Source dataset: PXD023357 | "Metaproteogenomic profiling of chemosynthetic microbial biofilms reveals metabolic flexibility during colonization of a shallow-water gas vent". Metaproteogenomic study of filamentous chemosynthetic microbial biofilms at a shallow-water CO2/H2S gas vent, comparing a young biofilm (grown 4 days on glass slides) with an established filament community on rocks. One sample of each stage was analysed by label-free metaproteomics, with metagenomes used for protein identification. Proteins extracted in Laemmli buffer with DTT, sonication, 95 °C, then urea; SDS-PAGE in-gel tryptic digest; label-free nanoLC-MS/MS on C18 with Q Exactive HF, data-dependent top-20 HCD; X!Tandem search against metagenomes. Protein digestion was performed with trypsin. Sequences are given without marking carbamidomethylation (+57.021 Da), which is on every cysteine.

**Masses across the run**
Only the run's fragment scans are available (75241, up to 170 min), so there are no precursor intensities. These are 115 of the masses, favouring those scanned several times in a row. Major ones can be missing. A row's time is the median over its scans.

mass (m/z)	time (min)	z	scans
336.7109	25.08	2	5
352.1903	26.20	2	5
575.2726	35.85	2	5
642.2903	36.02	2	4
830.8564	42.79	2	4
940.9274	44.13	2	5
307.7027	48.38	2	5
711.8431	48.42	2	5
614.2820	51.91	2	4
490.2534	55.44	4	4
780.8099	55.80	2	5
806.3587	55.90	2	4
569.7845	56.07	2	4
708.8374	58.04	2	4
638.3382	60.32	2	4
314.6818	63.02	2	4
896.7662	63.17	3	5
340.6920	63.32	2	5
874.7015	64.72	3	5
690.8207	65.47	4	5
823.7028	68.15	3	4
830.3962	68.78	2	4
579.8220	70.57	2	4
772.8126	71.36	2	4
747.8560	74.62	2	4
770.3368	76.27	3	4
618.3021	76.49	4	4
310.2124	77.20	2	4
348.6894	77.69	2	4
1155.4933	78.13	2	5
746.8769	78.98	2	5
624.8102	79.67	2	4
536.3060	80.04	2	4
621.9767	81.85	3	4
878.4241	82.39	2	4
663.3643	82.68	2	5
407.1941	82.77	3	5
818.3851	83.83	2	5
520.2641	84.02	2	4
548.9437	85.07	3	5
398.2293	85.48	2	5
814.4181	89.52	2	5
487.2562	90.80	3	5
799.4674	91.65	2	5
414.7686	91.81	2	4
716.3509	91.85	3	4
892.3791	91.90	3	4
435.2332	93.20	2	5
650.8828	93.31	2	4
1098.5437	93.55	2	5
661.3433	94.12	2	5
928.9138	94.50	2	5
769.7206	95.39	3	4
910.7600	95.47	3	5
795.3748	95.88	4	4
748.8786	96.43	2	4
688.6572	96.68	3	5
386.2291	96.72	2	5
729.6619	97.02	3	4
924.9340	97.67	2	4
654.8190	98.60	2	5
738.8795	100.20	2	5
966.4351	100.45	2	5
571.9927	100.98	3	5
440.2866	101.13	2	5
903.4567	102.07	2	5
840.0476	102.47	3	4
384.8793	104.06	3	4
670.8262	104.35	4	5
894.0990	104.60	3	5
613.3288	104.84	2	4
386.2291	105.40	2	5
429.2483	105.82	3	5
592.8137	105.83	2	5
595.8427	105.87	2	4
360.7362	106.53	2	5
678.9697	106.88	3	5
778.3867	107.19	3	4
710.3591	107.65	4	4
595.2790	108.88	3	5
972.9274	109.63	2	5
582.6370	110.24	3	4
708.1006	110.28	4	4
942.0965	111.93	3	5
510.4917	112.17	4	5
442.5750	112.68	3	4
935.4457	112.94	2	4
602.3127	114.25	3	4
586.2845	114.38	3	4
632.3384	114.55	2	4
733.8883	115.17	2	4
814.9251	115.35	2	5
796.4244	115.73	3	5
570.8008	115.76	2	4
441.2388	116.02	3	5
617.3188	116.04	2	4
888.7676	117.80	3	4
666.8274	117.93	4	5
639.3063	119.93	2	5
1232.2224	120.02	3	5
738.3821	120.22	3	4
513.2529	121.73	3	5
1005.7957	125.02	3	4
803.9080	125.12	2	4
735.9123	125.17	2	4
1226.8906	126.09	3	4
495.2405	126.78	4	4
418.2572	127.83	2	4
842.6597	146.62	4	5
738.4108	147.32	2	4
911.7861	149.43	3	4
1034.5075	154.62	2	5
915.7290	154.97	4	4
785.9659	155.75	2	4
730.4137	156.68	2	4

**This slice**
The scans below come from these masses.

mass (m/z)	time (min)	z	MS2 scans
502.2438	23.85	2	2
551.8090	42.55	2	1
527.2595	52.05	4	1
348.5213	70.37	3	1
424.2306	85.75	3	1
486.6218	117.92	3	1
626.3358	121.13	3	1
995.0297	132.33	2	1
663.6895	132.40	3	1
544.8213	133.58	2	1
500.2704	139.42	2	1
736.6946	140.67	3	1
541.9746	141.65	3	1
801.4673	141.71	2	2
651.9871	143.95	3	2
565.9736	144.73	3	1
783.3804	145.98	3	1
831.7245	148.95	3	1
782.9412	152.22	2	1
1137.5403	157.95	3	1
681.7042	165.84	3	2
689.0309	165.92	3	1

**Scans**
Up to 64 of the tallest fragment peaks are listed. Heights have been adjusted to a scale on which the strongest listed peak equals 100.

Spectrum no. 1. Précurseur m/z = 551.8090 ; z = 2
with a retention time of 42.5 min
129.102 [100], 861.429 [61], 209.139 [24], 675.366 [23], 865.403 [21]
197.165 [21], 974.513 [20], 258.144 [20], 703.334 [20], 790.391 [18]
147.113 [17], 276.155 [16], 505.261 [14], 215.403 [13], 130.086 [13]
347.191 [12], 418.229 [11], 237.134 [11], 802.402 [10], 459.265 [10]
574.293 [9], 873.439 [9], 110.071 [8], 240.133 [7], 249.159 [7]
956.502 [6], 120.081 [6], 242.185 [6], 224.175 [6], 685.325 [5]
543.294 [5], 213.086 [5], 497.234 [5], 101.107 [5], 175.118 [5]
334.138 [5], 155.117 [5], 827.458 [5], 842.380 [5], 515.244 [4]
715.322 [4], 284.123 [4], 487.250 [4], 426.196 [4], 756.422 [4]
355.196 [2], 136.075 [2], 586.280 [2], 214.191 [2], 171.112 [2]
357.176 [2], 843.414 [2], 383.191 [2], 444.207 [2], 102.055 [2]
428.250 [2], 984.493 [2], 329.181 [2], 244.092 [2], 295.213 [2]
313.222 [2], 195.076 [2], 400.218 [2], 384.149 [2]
Matches:
#1 KIADGLSAAEK (very strong, 99%)
Fragment assignments: 147.113 (y1), 276.155 (y2), 347.191 (y3), 418.229 (y4), 505.261 (y5), 675.366 (y7), 790.391 (y8), 861.429 (y9), 974.513 (y10), 242.185 (b2), 313.222 (b3), 428.250 (b4), 756.422 (b8), 827.458 (b9), 956.502 (b10), 129.102 (y1-H2O), 130.086 (y1-NH3), 258.144 (y2-H2O), 329.181 (y3-H2O), 400.218 (y4-H2O), 487.250 (y5-H2O), 843.414 (y9-H2O), 224.175 (b2-H2O), 295.213 (b3-H2O), 101.107 (a1), 214.191 (a2), 543.294 (precursor-NH3^2), 171.112 (GL internal), 244.092 (ADG internal), 357.176 (IADG internal), 102.055 (immonium E)

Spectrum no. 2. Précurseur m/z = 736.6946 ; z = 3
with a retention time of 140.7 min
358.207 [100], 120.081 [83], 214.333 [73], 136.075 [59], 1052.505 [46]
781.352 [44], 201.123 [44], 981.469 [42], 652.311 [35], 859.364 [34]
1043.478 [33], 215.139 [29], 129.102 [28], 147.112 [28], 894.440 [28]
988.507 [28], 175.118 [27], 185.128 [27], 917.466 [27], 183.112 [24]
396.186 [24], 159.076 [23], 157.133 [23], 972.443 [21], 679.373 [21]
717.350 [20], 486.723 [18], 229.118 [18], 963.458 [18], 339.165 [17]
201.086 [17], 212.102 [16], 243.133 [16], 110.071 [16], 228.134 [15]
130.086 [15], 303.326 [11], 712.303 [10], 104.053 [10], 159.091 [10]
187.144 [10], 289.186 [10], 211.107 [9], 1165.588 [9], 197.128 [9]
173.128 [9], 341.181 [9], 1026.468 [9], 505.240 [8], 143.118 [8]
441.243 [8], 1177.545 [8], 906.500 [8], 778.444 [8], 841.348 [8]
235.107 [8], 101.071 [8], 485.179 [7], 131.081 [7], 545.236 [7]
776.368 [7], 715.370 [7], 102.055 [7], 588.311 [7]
Matches:
#1 EVQGMNAELALASLEFM[+15.9949]PNK (very strong, 99%)
Fragment assignments: 147.112 (y1), 131.081 (y2^2), 358.207 (y3), 505.240 (y4), 652.311 (y5), 781.352 (y6), 894.440 (y7), 981.469 (y8), 1052.505 (y9), 1165.588 (y10), 229.118 (b2), 545.236 (b5), 859.364 (b8), 972.443 (b9), 1043.478 (b10), 129.102 (y1-H2O), 130.086 (y1-NH3), 341.181 (y3-NH3), 441.243 (y4-CH4SO), 588.311 (y5-CH4SO), 717.350 (y6-CH4SO), 917.466 (y8-CH4SO), 963.458 (y8-H2O), 988.507 (y9-CH4SO), 211.107 (b2-H2O), 339.165 (b3-H2O), 396.186 (b4-H2O), 712.303 (b7-H2O), 841.348 (b8-H2O), 102.055 (a1), 201.123 (a2), 157.133 (LA-CO internal), 159.076 (AS internal), 185.128 (LA internal), 201.086 (AE internal), 212.102 (PN internal), 215.139 (EL-CO internal), 228.134 (VQ internal), 243.133 (EL internal), 101.071 (immonium Q), 104.053 (immonium M), 120.081 (immonium F)

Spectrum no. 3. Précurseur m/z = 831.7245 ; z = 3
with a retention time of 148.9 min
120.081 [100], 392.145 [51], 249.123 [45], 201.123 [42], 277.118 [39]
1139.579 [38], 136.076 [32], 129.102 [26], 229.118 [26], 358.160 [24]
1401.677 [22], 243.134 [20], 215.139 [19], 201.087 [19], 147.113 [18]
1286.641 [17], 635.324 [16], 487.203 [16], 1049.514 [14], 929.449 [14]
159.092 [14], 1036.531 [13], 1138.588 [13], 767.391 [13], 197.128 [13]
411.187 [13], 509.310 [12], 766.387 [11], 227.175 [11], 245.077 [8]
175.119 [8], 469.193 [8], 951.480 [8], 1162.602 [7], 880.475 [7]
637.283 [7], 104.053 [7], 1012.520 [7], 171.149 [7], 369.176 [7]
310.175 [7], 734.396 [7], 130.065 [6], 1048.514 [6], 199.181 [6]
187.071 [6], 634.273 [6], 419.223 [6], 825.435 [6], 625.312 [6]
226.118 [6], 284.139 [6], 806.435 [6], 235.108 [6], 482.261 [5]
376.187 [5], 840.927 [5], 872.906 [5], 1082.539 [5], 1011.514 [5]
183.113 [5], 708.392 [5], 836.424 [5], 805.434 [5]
Matches:
#1 FEDIEIEDVDFGAMLEESFKK via the M+2 peak (very strong, 99%)
Fragment assignments: 147.113 (y1), 509.310 (y4), 767.391 (y6), 880.475 (y7), 1011.514 (y8), 1139.579 (y10), 1286.641 (y11), 1401.677 (y12), 872.906 (y15^2), 929.449 (y16^2), 277.118 (b2), 392.145 (b3), 634.273 (b5), 129.102 (y1-H2O), 249.123 (a2), 201.123 (DI-CO internal), 215.139 (IE-CO internal), 229.118 (DI internal), 235.108 (SF internal), 243.134 (IE internal), 245.077 (ED internal), 358.160 (EDI internal), 487.203 (EDIE internal), 104.053 (immonium M), 120.081 (immonium F), 1012.520 (y8+i)

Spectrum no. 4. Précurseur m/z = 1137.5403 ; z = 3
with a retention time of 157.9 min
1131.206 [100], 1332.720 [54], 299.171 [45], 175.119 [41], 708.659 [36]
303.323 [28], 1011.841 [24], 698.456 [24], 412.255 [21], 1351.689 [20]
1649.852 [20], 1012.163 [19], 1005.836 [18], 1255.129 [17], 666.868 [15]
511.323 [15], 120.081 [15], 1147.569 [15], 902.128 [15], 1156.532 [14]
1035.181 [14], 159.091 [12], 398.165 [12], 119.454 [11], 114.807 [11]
Matches: no confident match

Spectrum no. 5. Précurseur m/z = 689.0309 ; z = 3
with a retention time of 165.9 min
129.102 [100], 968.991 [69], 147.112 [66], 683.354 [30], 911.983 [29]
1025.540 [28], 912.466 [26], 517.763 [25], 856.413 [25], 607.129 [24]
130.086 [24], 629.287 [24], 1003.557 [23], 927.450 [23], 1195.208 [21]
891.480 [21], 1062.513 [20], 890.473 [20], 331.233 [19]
Matches:
#1 KDANEALNAILDTITEALK with a sodium ion in place of a proton (+21.982 Da); the site is not settled (weak, 40%)
Fragment assignments: 147.112 (y1), 331.233 (y3), 912.466 (y8), 1025.540 (y9), 968.991 (y18^2), 629.287 (b6), 856.413 (b8), 927.450 (b9), 129.102 (y1-H2O), 130.086 (y1-NH3), 683.354 (precursor-NH3^3)

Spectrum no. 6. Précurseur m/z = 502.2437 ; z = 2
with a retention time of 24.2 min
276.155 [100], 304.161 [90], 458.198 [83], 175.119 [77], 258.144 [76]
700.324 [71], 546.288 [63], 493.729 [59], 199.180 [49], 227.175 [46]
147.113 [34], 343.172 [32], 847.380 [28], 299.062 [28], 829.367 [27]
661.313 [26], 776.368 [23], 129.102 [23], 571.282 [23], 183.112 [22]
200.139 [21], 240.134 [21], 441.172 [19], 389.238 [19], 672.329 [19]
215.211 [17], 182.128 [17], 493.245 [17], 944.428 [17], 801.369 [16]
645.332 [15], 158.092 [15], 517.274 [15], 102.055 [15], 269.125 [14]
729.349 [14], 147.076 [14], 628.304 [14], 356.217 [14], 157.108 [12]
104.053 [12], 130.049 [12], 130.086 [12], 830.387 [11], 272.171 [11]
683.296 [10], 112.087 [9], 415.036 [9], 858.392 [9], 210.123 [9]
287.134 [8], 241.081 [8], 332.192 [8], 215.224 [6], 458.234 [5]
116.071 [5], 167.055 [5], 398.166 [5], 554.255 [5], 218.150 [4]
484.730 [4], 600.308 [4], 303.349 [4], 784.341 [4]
Matches:
#1 RADDIEER (very strong, 99%)
Fragment assignments: 175.119 (y1), 304.161 (y2), 546.288 (y4), 661.313 (y5), 847.380 (y7), 343.172 (b3), 458.198 (b4), 571.282 (b5), 700.324 (b6), 829.367 (b7), 157.108 (y1-H2O), 158.092 (y1-NH3), 287.134 (y2-NH3), 441.172 (b4-NH3), 554.255 (b5-NH3), 683.296 (b6-NH3), 672.329 (a6), 801.369 (a7), 493.729 (precursor-NH3^2), 102.055 (immonium E), 112.087 (immonium R-NH3)

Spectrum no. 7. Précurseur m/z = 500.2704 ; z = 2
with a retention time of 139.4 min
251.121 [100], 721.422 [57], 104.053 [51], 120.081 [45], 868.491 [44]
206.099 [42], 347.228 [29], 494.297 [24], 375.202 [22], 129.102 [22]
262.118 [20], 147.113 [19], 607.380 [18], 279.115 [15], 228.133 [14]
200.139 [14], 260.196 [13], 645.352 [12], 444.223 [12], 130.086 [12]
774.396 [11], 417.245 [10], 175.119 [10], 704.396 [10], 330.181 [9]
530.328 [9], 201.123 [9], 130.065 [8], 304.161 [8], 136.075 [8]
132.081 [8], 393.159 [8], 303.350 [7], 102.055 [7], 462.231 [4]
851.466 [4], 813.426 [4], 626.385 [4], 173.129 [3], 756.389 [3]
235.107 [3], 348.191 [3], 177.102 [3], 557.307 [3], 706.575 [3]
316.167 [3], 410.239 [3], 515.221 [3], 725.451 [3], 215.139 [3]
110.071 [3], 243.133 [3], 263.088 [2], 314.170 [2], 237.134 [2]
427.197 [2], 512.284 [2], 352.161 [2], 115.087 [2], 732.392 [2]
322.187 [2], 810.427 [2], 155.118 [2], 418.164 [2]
Matches:
#1 MFNLFSLK (very strong, 99%)
Fragment assignments: 147.113 (y1), 260.196 (y2), 347.228 (y3), 494.297 (y4), 607.380 (y5), 721.422 (y6), 868.491 (y7), 279.115 (b2), 393.159 (b3), 129.102 (y1-H2O), 130.086 (y1-NH3), 704.396 (y6-NH3), 851.466 (y7-NH3), 251.121 (a2), 173.129 (SL-CO internal), 200.139 (NL-CO internal), 201.123 (SL internal), 228.133 (NL internal), 235.107 (FS internal), 262.118 (FN internal), 330.181 (LFS-H2O internal), 348.191 (LFS internal), 375.202 (FNL internal), 462.231 (NLFS internal), 104.053 (immonium M), 120.081 (immonium F)

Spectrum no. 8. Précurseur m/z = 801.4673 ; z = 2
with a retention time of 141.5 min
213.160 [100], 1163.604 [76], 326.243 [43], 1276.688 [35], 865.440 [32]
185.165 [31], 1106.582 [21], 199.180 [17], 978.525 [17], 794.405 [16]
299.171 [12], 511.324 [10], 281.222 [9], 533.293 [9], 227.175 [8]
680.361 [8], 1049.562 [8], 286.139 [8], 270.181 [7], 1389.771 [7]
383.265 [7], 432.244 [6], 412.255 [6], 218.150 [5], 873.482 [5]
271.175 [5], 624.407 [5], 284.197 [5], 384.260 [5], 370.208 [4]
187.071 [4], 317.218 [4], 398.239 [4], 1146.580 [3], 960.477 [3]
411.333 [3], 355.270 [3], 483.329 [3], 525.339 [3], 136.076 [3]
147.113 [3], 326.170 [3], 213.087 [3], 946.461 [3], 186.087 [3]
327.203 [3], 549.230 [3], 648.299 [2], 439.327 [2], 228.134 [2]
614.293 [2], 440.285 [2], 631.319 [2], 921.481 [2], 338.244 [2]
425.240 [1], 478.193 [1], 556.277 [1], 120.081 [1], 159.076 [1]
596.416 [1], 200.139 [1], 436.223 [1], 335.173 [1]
Matches:
#1 VLIIGGAIANFTDVAK (very strong, 99%)
Fragment assignments: 147.113 (y1), 218.150 (y2), 317.218 (y3), 432.244 (y4), 533.293 (y5), 680.361 (y6), 794.405 (y7), 865.440 (y8), 978.525 (y9), 1049.562 (y10), 1106.582 (y11), 1163.604 (y12), 1276.688 (y13), 1389.771 (y14), 213.160 (b2), 326.243 (b3), 439.327 (b4), 624.407 (b7), 200.139 (y2-H2O), 1146.580 (y12-NH3), 185.165 (a2), 411.333 (a4), 596.416 (a7), 186.087 (AN internal), 199.180 (LI-CO internal), 227.175 (LI internal), 228.134 (IGG internal), 284.197 (IIG internal), 299.171 (IAN internal), 370.208 (AIAN internal), 478.193 (NFTD internal), 120.081 (immonium F)
Another precursor seems to contribute: GEVIYPDIVM[+15.9949]IFHPQVITMGK, charge 3, m/z 801.75; its peaks: 187.071 (b2), 286.139 (b3), 335.173 (y3), 436.223 (y4), 873.482 (y8)

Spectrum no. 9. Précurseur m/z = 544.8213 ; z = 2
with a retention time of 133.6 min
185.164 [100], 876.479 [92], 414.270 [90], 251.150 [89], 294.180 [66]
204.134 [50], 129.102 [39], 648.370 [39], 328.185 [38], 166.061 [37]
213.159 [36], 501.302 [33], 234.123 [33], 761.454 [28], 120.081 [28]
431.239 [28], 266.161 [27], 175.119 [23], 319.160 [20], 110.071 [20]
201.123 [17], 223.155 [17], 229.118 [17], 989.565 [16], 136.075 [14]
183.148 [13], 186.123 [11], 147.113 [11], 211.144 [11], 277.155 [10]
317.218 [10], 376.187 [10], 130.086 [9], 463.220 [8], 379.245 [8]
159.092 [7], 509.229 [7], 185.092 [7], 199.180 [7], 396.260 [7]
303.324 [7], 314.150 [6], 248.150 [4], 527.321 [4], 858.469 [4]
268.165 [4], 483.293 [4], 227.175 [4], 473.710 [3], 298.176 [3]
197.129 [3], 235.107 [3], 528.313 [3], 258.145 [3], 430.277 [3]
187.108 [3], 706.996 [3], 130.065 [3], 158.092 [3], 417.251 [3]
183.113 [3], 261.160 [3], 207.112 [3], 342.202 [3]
Matches:
#1 VLDLFSPIGK (very strong, 99%)
Fragment assignments: 147.113 (y1), 204.134 (y2), 317.218 (y3), 414.270 (y4), 501.302 (y5), 648.370 (y6), 761.454 (y7), 876.479 (y8), 989.565 (y9), 213.159 (b2), 328.185 (b3), 129.102 (y1-H2O), 130.086 (y1-NH3), 186.123 (y2-H2O), 187.108 (y2-NH3), 396.260 (y4-H2O), 483.293 (y5-H2O), 858.469 (y8-H2O), 185.164 (a2), 183.148 (PI-CO internal), 185.092 (SP internal), 201.123 (LD-CO internal), 207.112 (FS-CO internal), 211.144 (PI internal), 229.118 (LD internal), 235.107 (FS internal), 261.160 (LF internal), 268.165 (PIG internal), 298.176 (SPI internal), 342.202 (LDL internal), 376.187 (DLF internal), 463.220 (DLFS internal), 120.081 (immonium F)

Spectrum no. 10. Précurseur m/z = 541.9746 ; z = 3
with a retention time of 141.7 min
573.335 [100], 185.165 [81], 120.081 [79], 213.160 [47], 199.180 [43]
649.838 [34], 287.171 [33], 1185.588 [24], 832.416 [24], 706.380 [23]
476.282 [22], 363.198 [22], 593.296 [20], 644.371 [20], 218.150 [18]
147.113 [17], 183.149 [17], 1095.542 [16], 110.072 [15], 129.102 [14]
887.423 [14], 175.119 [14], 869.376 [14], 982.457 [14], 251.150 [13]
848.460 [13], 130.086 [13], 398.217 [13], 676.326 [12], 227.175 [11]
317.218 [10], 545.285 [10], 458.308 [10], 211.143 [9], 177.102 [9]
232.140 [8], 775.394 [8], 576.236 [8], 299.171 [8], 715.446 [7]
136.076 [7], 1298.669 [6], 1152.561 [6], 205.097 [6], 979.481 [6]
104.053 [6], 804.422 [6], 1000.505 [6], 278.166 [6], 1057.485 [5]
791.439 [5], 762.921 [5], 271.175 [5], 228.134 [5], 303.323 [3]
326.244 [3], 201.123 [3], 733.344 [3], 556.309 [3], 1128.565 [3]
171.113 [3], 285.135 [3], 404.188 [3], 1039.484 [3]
Relative to scan 8, the neutral mass is about 21.98 Da heavier. Recurring here: that scan's b2, b3, y1, y2 and y3. Shifted by that mass: scan 8's y8 to 887.423, y9 to 1000.505, y11 to 1128.565, y12 to 1185.588, y13 to 1298.669.
Matches:
#1 VLIIGGAIANFTDVAK plus a sodium ion in place of a proton (+21.982 Da), site not determined (strong, 90%)
Fragment assignments: 147.113 (y1), 218.150 (y2), 317.218 (y3), 887.423 (y8), 1000.505 (y9), 1128.565 (y11), 1185.588 (y12), 593.296 (y12^2), 1298.669 (y13), 649.838 (y13^2), 706.380 (y14^2), 762.921 (y15^2), 213.160 (b2), 326.244 (b3), 129.102 (y1-H2O), 130.086 (y1-NH3), 201.123 (y2-NH3), 185.165 (a2), 171.113 (IG internal), 199.180 (LI-CO internal), 227.175 (LI internal), 228.134 (IGG internal), 299.171 (IAN internal), 120.081 (immonium F)

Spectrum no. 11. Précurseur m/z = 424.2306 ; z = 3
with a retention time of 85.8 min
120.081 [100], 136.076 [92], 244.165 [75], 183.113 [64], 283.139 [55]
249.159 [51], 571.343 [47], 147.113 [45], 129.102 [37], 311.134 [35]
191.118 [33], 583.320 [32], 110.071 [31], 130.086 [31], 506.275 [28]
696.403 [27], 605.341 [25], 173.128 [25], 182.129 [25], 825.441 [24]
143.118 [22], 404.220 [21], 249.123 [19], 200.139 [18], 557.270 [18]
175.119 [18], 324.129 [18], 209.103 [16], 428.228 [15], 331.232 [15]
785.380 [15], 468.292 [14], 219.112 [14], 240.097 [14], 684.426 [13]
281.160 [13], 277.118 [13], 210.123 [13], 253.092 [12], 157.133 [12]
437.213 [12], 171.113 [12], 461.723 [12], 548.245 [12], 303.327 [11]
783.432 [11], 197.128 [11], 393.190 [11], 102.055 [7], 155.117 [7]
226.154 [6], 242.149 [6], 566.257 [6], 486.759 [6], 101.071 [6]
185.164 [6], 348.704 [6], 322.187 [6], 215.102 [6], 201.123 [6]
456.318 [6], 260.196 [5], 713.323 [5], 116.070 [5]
Matches:
#1 QVAFEIDHAIK (very strong, 99%)
Fragment assignments: 147.113 (y1), 260.196 (y2), 331.232 (y3), 468.292 (y4), 583.320 (y5), 696.403 (y6), 348.704 (y6^2), 825.441 (y7), 486.759 (y8^2), 129.102 (y1-H2O), 130.086 (y1-NH3), 404.220 (y7-H2O^2), 210.123 (b2-H2O), 281.160 (b3-H2O), 428.228 (b4-H2O), 557.270 (b5-H2O), 785.380 (b7-H2O), 461.723 (b8-H2O^2), 101.071 (a1), 200.139 (a2), 322.187 (HAI internal), 324.129 (DHA internal), 437.213 (IDHA internal), 102.055 (immonium E), 110.071 (immonium H), 120.081 (immonium F)

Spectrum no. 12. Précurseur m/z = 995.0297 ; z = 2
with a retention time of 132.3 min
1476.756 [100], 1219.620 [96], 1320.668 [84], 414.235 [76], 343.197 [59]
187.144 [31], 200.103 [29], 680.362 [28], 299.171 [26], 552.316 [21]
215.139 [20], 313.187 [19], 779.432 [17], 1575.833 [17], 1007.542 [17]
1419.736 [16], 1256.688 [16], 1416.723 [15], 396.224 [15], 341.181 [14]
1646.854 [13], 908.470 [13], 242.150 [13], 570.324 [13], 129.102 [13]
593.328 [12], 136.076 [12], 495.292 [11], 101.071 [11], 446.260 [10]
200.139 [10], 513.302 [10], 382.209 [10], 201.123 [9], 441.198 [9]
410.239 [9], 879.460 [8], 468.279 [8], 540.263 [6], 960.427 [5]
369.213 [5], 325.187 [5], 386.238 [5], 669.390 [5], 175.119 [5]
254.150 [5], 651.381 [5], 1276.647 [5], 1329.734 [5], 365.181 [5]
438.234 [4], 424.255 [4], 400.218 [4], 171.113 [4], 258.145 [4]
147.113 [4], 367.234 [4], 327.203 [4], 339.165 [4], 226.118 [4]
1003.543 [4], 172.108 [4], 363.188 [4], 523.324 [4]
Matches:
#1 TIQAVGVTPDVEVSFGEIK (very strong, 99%)
Fragment assignments: 147.113 (y1), 446.260 (y4), 593.328 (y5), 680.362 (y6), 779.432 (y7), 908.470 (y8), 1007.542 (y9), 1219.620 (y11), 1320.668 (y12), 1419.736 (y13), 1476.756 (y14), 1575.833 (y15), 1646.854 (y16), 215.139 (b2), 343.197 (b3), 414.235 (b4), 513.302 (b5), 570.324 (b6), 669.390 (b7), 129.102 (y1-H2O), 325.187 (b3-H2O), 396.224 (b4-H2O), 495.292 (b5-H2O), 552.316 (b6-H2O), 651.381 (b7-H2O), 187.144 (a2), 386.238 (a4), 171.113 (AV internal), 172.108 (QA-CO internal), 200.103 (QA internal), 201.123 (VT internal), 242.150 (IQ internal), 258.145 (GVT internal), 299.171 (QAV internal), 313.187 (IQA internal), 327.203 (AVGV internal), 441.198 (PDVE internal), 540.263 (PDVEV internal), 101.071 (immonium Q)

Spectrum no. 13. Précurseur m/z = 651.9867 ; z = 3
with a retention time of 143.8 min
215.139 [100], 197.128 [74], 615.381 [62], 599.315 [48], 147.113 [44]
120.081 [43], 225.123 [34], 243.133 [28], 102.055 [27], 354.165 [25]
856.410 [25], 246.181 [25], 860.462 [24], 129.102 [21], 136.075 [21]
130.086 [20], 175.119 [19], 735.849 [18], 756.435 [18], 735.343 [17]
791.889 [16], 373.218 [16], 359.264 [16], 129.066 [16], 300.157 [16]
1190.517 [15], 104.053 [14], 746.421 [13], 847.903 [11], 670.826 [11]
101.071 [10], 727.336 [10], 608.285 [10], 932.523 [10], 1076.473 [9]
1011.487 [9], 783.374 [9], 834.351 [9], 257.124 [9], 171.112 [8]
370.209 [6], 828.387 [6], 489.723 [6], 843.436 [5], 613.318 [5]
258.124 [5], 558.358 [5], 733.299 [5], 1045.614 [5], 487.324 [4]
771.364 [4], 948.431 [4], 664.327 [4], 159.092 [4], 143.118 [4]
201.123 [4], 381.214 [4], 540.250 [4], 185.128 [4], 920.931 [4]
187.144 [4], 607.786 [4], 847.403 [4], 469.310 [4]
Matches:
#1 EIELEDTLENMGAQLVK plus a sodium ion in place of a proton (+21.982 Da), site not determined (strong, 90%)
Fragment assignments: 147.113 (y1), 246.181 (y2), 359.264 (y3), 487.324 (y4), 558.358 (y5), 615.381 (y6), 746.421 (y7), 860.462 (y8), 1011.487 (y9), 613.318 (y11^2), 670.826 (y12^2), 735.343 (y13^2), 791.889 (y14^2), 856.410 (y15^2), 243.133 (b2), 129.102 (y1-H2O), 130.086 (y1-NH3), 469.310 (y4-H2O), 843.436 (y8-NH3), 783.374 (y14-NH3^2), 847.403 (y15-H2O^2), 847.903 (y15-NH3^2), 225.123 (b2-H2O), 354.165 (b3-H2O), 1076.473 (b9-H2O), 1190.517 (b10-H2O), 102.055 (a1), 215.139 (a2), 129.066 (GA internal), 257.124 (GAQ internal), 370.209 (GAQL internal), 101.071 (immonium Q), 104.053 (immonium M), 735.849 (y13^2+i)

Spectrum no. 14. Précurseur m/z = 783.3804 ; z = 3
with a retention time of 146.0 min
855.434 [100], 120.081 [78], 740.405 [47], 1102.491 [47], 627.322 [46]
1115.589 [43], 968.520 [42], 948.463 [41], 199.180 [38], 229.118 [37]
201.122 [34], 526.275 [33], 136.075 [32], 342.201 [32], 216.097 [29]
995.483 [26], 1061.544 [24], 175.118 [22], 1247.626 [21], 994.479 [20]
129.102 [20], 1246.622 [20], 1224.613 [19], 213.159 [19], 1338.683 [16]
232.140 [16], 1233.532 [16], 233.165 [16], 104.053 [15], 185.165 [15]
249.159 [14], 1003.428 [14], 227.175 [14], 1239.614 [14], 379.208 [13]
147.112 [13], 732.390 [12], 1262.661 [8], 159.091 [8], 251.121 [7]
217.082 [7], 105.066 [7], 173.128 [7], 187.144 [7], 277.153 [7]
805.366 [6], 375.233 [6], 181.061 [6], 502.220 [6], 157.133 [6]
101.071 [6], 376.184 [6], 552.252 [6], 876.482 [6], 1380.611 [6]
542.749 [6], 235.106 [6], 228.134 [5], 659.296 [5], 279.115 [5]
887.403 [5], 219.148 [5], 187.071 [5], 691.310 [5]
Matches:
#1 SQTGEQKDEVMFIDLTFFGR (very strong, 99%)
Fragment assignments: 175.118 (y1), 232.140 (y2), 379.208 (y3), 526.275 (y4), 627.322 (y5), 740.405 (y6), 855.434 (y7), 968.520 (y8), 1115.589 (y9), 1246.622 (y10), 216.097 (b2), 1003.428 (b9), 502.220 (b9^2), 1102.491 (b10), 1233.532 (b11), 1380.611 (b12), 542.749 (b10-H2O^2), 187.071 (GE internal), 201.122 (EV-CO internal), 229.118 (EV internal), 251.121 (MF-CO internal), 279.115 (MF internal), 342.201 (IDL internal), 376.184 (FID internal), 101.071 (immonium Q), 104.053 (immonium M), 120.081 (immonium F), 1247.626 (y10+i)

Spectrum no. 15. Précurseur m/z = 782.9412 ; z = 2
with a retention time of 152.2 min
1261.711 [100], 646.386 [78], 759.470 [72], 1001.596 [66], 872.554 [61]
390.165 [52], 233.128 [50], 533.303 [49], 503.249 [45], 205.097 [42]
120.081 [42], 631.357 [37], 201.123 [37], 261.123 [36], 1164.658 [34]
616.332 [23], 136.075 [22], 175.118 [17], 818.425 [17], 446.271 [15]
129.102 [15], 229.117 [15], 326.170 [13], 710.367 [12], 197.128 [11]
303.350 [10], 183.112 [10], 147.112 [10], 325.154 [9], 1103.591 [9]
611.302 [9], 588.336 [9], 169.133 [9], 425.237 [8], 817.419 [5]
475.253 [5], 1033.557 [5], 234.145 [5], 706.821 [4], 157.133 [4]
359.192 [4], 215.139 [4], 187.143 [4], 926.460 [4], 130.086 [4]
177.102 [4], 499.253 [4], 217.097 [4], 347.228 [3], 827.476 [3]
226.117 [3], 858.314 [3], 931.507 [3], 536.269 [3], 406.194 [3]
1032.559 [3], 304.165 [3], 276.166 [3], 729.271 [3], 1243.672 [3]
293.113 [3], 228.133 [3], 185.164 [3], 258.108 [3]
Matches:
#1 FGVPYELIISSALR (very strong, 99%)
Fragment assignments: 175.118 (y1), 446.271 (y4), 533.303 (y5), 646.386 (y6), 759.470 (y7), 872.554 (y8), 1001.596 (y9), 1164.658 (y10), 1261.711 (y11), 631.357 (y11^2), 205.097 (b2), 304.165 (b3), 177.102 (a2), 276.166 (a3), 169.133 (VP-CO internal), 183.112 (IS-H2O internal), 197.128 (VP internal), 201.123 (IS internal), 233.128 (PY-CO internal), 261.123 (PY internal), 293.113 (YE internal), 359.192 (ISSA internal), 390.165 (PYE internal), 406.194 (YEL internal), 503.249 (PYEL internal), 616.332 (PYELI internal), 120.081 (immonium F), 136.075 (immonium Y)

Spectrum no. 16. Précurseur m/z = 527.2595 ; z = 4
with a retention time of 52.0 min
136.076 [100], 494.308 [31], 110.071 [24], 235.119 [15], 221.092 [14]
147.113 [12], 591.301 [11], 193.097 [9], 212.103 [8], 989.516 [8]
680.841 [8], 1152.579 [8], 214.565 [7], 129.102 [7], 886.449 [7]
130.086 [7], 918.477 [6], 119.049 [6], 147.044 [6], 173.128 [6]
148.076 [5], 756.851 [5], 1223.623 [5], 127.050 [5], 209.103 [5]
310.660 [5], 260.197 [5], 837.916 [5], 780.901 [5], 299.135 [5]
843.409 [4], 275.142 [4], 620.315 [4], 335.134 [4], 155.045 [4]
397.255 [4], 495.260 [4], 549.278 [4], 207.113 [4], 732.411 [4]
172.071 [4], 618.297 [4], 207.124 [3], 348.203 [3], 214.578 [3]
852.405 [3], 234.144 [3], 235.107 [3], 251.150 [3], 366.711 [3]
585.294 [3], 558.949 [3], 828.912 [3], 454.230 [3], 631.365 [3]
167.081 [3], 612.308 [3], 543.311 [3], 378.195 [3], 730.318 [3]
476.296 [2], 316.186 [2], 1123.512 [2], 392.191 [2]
Matches:
#1 YGNPNSLHAYAGETHPHIK (very strong, 99%)
Fragment assignments: 147.113 (y1), 260.197 (y2), 397.255 (y3), 494.308 (y4), 631.365 (y5), 316.186 (y5^2), 732.411 (y6), 366.711 (y6^2), 918.477 (y8), 989.516 (y9), 495.260 (y9^2), 1152.579 (y10), 1223.623 (y11), 612.308 (y11^2), 680.841 (y12^2), 454.230 (y12^3), 780.901 (y14^2), 837.916 (y15^2), 558.949 (y15^3), 886.449 (y16^2), 591.301 (y16^3), 221.092 (b2), 335.134 (b3), 129.102 (y1-H2O), 130.086 (y1-NH3), 476.296 (y4-H2O), 828.912 (y15-H2O^2), 193.097 (a2), 172.071 (GN internal), 207.113 (AY-CO internal), 207.124 (HP-CO internal), 209.103 (HA internal), 212.103 (NP internal), 235.107 (AY internal), 235.119 (HP internal), 251.150 (LH internal), 299.135 (PNS internal), 348.203 (PHI internal), 549.278 (PNSLH internal), 620.315 (PNSLHA internal), 110.071 (immonium H), 136.076 (immonium Y)

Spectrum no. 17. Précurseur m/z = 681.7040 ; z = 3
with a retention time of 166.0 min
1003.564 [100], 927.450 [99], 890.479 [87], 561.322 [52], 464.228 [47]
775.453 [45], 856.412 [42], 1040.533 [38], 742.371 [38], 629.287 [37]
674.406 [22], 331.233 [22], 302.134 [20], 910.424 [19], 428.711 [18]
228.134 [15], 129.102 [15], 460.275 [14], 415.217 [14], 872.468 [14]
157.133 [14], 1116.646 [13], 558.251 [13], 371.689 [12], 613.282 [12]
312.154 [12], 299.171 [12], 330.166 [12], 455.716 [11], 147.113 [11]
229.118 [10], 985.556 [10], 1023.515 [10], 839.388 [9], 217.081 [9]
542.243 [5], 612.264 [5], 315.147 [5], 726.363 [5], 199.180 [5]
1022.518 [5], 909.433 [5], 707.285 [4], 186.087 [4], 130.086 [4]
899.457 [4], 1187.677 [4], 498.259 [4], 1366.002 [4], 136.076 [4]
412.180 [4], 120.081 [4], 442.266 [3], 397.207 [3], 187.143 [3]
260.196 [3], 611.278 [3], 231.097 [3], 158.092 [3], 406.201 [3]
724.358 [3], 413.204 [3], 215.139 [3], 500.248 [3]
Matches:
#1 KDANEALNAILDTITEALK (very strong, 99%)
Fragment assignments: 147.113 (y1), 260.196 (y2), 331.233 (y3), 460.275 (y4), 561.322 (y5), 674.406 (y6), 775.453 (y7), 890.479 (y8), 1003.564 (y9), 1116.646 (y10), 1187.677 (y11), 558.251 (b5), 629.287 (b6), 315.147 (b6^2), 742.371 (b7), 371.689 (b7^2), 856.412 (b8), 428.711 (b8^2), 927.450 (b9), 464.228 (b9^2), 1040.533 (b10), 129.102 (y1-H2O), 130.086 (y1-NH3), 442.266 (y4-H2O), 872.468 (y8-H2O), 985.556 (y9-H2O), 412.180 (b4-NH3), 611.278 (b6-H2O), 612.264 (b6-NH3), 724.358 (b7-H2O), 839.388 (b8-NH3), 909.433 (b9-H2O), 910.424 (b9-NH3), 455.716 (b9-NH3^2), 1022.518 (b10-H2O), 1023.515 (b10-NH3), 899.457 (a9), 158.092 (AN-CO internal), 186.087 (AN internal), 187.143 (TI-CO internal), 215.139 (TI internal), 217.081 (DT internal), 228.134 (LN internal), 229.118 (LD internal), 231.097 (TE internal), 299.171 (ALN internal), 302.134 (TEA internal), 312.154 (LDT-H2O internal), 330.166 (LDT internal), 415.217 (ITEA internal)

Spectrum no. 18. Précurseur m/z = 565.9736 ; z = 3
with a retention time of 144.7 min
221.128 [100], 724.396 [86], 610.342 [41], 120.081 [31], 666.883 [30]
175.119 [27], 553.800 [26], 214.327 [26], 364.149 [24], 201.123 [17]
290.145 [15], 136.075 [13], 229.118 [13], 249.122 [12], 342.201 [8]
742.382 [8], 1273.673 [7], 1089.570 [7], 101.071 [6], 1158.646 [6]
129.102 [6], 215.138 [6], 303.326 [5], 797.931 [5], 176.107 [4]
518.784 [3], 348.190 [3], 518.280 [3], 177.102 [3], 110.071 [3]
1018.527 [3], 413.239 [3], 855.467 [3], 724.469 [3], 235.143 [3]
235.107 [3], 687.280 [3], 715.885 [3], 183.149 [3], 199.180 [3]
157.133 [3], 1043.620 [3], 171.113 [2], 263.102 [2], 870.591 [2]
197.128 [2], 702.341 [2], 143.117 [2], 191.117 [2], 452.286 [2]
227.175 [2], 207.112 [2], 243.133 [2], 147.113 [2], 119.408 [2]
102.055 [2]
Matches:
#1 TFDILAYLALREDR (very strong, 99%)
Fragment assignments: 175.119 (y1), 290.145 (y2), 518.280 (y8^2), 553.800 (y9^2), 610.342 (y10^2), 666.883 (y11^2), 724.396 (y12^2), 797.931 (y13^2), 249.122 (b2), 364.149 (b3), 742.382 (y6-NH3), 855.467 (y7-NH3), 1018.527 (y8-NH3), 1089.570 (y9-NH3), 715.885 (y12-NH3^2), 221.128 (a2), 199.180 (IL-CO internal), 201.123 (DI-CO internal), 207.112 (AY-CO internal), 227.175 (IL internal), 229.118 (DI internal), 235.107 (AY internal), 263.102 (FD internal), 342.201 (DIL internal), 348.190 (LAY internal), 413.239 (DILA internal), 102.055 (immonium E), 120.081 (immonium F), 136.075 (immonium Y), 518.784 (y8^2+i)

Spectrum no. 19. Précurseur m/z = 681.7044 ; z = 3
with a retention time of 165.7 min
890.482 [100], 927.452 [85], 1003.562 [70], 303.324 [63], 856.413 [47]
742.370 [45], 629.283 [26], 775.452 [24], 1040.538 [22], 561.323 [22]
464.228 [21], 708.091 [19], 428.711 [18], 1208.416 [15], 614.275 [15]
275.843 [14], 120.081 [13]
Same precursor as scan 17 and at about the same time. The peaks in common include that scan's b8^2, b9, b9^2, b10, y5, y7, y8 and y9.
Matches:
#1 KDANEALNAILDTITEALK (strong, 90%)
Fragment assignments: 561.323 (y5), 775.452 (y7), 890.482 (y8), 1003.562 (y9), 629.283 (b6), 742.370 (b7), 856.413 (b8), 428.711 (b8^2), 927.452 (b9), 464.228 (b9^2), 1040.538 (b10)

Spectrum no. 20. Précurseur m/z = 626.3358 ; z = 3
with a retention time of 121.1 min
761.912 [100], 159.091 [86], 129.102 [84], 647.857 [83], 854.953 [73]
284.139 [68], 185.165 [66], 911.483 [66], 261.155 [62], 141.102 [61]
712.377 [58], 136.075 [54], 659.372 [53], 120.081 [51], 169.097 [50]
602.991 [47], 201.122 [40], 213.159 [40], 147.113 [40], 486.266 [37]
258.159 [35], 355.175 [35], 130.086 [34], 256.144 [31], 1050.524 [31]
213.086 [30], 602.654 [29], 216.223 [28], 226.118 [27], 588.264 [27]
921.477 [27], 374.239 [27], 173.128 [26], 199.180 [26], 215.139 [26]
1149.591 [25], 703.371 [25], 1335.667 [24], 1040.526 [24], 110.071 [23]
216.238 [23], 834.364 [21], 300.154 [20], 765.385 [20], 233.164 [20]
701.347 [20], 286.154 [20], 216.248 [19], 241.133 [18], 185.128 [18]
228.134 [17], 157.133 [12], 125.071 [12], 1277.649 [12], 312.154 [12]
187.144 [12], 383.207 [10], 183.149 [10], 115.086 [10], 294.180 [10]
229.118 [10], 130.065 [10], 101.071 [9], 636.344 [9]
Matches:
#1 APWVEPLRGPN[+0.9840]GLDINK (strong, 95%)
Fragment assignments: 147.113 (y1), 261.155 (y2), 374.239 (y3), 659.372 (y6), 647.857 (y12^2), 712.377 (y13^2), 761.912 (y14^2), 854.953 (y15^2), 602.654 (y16^3), 169.097 (b2), 355.175 (b3), 129.102 (y1-H2O), 130.086 (y1-NH3), 703.371 (y13-H2O^2), 141.102 (a2), 383.207 (PWV internal), 636.344 (PLRGPN[+0.9840] internal), 159.091 (immonium W), 602.991 (y16^3+i)

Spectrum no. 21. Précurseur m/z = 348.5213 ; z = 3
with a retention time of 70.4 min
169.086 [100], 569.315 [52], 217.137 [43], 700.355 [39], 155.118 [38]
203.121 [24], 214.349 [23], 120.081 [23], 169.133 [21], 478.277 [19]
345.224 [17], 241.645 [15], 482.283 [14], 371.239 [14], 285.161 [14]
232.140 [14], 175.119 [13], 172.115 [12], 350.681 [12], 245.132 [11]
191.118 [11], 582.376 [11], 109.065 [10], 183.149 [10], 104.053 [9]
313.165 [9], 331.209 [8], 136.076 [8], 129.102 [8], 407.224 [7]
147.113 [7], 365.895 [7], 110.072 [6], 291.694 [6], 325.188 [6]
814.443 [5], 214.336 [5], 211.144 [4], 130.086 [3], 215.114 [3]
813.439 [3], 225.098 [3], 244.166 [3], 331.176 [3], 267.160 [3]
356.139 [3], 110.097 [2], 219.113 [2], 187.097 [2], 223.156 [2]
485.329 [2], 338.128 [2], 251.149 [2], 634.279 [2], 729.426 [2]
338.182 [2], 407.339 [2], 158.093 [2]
Matches:
#1 VMLMSHLGR (moderate, 70%)
#2 VMIMSHLGR (very weak, 25%)
Leucine and isoleucine cannot be told apart here.
Fragment assignments, taking the likeliest candidate: 175.119 (y1), 232.140 (y2), 345.224 (y3), 482.283 (y4), 241.645 (y4^2), 569.315 (y5), 285.161 (y5^2), 700.355 (y6), 350.681 (y6^2), 813.439 (y7), 407.224 (y7^2), 158.093 (y1-NH3), 215.114 (y2-NH3), 203.121 (a2), 338.128 (MSH-H2O internal), 338.182 (SHL internal), 356.139 (MSH internal), 104.053 (immonium M), 110.072 (immonium H)

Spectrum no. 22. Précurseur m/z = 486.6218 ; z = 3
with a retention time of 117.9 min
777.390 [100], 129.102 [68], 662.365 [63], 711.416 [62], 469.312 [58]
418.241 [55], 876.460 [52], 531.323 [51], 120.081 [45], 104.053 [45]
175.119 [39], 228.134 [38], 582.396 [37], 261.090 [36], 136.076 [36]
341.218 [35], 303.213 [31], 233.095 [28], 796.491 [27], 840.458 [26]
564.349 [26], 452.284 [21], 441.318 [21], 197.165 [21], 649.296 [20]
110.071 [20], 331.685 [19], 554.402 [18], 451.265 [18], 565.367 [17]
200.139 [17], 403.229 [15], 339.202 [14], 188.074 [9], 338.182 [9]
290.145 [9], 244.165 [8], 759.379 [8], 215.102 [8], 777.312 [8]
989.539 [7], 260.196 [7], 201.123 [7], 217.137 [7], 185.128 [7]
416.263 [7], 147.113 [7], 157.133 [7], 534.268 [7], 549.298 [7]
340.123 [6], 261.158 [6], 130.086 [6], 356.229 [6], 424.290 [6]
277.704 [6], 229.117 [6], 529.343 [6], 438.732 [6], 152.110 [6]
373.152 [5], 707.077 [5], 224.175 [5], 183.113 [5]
Matches:
#1 KINLIVDMIDRK (very strong, 99%)
Fragment assignments: 147.113 (y1), 303.213 (y2), 152.110 (y2^2), 418.241 (y3), 531.323 (y4), 662.365 (y5), 331.685 (y5^2), 777.390 (y6), 876.460 (y7), 438.732 (y7^2), 989.539 (y8), 356.229 (b3), 469.312 (b4), 582.396 (b5), 796.491 (b7), 129.102 (y1-H2O), 130.086 (y1-NH3), 759.379 (y6-H2O), 224.175 (b2-H2O), 339.202 (b3-NH3), 452.284 (b4-NH3), 565.367 (b5-NH3), 441.318 (a4), 554.402 (a5), 200.139 (IN-CO internal), 201.123 (ID-CO internal), 215.102 (VD internal), 228.134 (IN internal), 229.117 (ID internal), 341.218 (INL internal), 104.053 (immonium M)

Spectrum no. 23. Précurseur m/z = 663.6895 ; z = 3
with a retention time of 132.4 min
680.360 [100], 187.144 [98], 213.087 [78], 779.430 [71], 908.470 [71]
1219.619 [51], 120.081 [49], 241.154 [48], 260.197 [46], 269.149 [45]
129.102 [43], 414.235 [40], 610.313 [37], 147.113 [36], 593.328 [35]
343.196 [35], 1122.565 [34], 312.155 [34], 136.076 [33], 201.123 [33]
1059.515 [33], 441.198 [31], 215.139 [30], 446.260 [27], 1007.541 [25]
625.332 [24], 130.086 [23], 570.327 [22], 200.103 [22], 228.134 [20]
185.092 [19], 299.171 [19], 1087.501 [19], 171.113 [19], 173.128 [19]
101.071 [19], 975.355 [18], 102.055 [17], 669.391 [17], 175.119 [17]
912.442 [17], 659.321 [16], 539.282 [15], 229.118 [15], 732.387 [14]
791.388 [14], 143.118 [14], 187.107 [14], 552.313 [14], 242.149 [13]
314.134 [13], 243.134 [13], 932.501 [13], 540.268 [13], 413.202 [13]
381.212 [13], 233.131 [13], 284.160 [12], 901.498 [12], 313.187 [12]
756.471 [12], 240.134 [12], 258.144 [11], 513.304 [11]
Same neutral mass as scan 12, at another charge and at about the same time. The peaks in common include that scan's y1, y4, y5, y6, y7, y8, y9 and y11.
Matches:
#1 TIQAVGVTPDVEVSFGEIK (very strong, 99%)
Fragment assignments: 147.113 (y1), 260.197 (y2), 446.260 (y4), 593.328 (y5), 680.360 (y6), 779.430 (y7), 908.470 (y8), 1007.541 (y9), 1122.565 (y10), 1219.619 (y11), 610.313 (y11^2), 215.139 (b2), 343.196 (b3), 414.235 (b4), 513.304 (b5), 570.327 (b6), 669.391 (b7), 129.102 (y1-H2O), 130.086 (y1-NH3), 381.212 (y7-H2O^2), 552.313 (b6-H2O), 187.144 (a2), 143.118 (AV-CO internal), 171.113 (AV internal), 173.128 (VT-CO internal), 185.092 (PD-CO internal), 187.107 (VS internal), 200.103 (QA internal), 201.123 (VT internal), 213.087 (PD internal), 228.134 (AVG internal), 229.118 (VE internal), 240.134 (GVT-H2O internal), 242.149 (IQ internal), 243.134 (EI internal), 258.144 (GVT internal), 299.171 (QAV internal), 312.155 (PDV internal), 313.187 (IQA internal), 314.134 (TPD internal), 413.202 (VTPD internal), 441.198 (PDVE internal), 540.268 (PDVEV internal), 101.071 (immonium Q), 102.055 (immonium E), 120.081 (immonium F)

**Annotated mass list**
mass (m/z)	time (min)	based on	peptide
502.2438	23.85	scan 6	RADDIEER
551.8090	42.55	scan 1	KIADGLSAAEK
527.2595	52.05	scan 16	YGNPNSLHAYAGETHPHIK
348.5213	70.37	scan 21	VMLMSHLGR (I or L uncertain)
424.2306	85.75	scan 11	QVAFEIDHAIK
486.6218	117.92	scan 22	KINLIVDMIDRK
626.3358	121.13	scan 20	APWVEPLRGPN[+0.9840]GLDINK
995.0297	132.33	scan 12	TIQAVGVTPDVEVSFGEIK
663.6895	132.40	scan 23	TIQAVGVTPDVEVSFGEIK
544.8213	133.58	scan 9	VLDLFSPIGK
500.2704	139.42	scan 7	MFNLFSLK
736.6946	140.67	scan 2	EVQGMNAELALASLEFM[+15.9949]PNK
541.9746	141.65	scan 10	VLIIGGAIANFTDVAK + a sodium ion in place of a proton (+21.982 Da) (site open)
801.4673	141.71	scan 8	VLIIGGAIANFTDVAK
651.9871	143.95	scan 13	EIELEDTLENMGAQLVK with a sodium ion in place of a proton (+21.982 Da) (unlocalised)
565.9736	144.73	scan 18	TFDILAYLALREDR
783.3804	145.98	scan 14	SQTGEQKDEVMFIDLTFFGR
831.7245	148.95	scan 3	FEDIEIEDVDFGAMLEESFKK via the M+2 peak
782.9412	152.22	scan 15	FGVPYELIISSALR
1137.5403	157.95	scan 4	unlabelled
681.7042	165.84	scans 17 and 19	KDANEALNAILDTITEALK
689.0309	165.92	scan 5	KDANEALNAILDTITEALK, carrying a sodium ion in place of a proton (+21.982 Da) at an undetermined site (only a guess)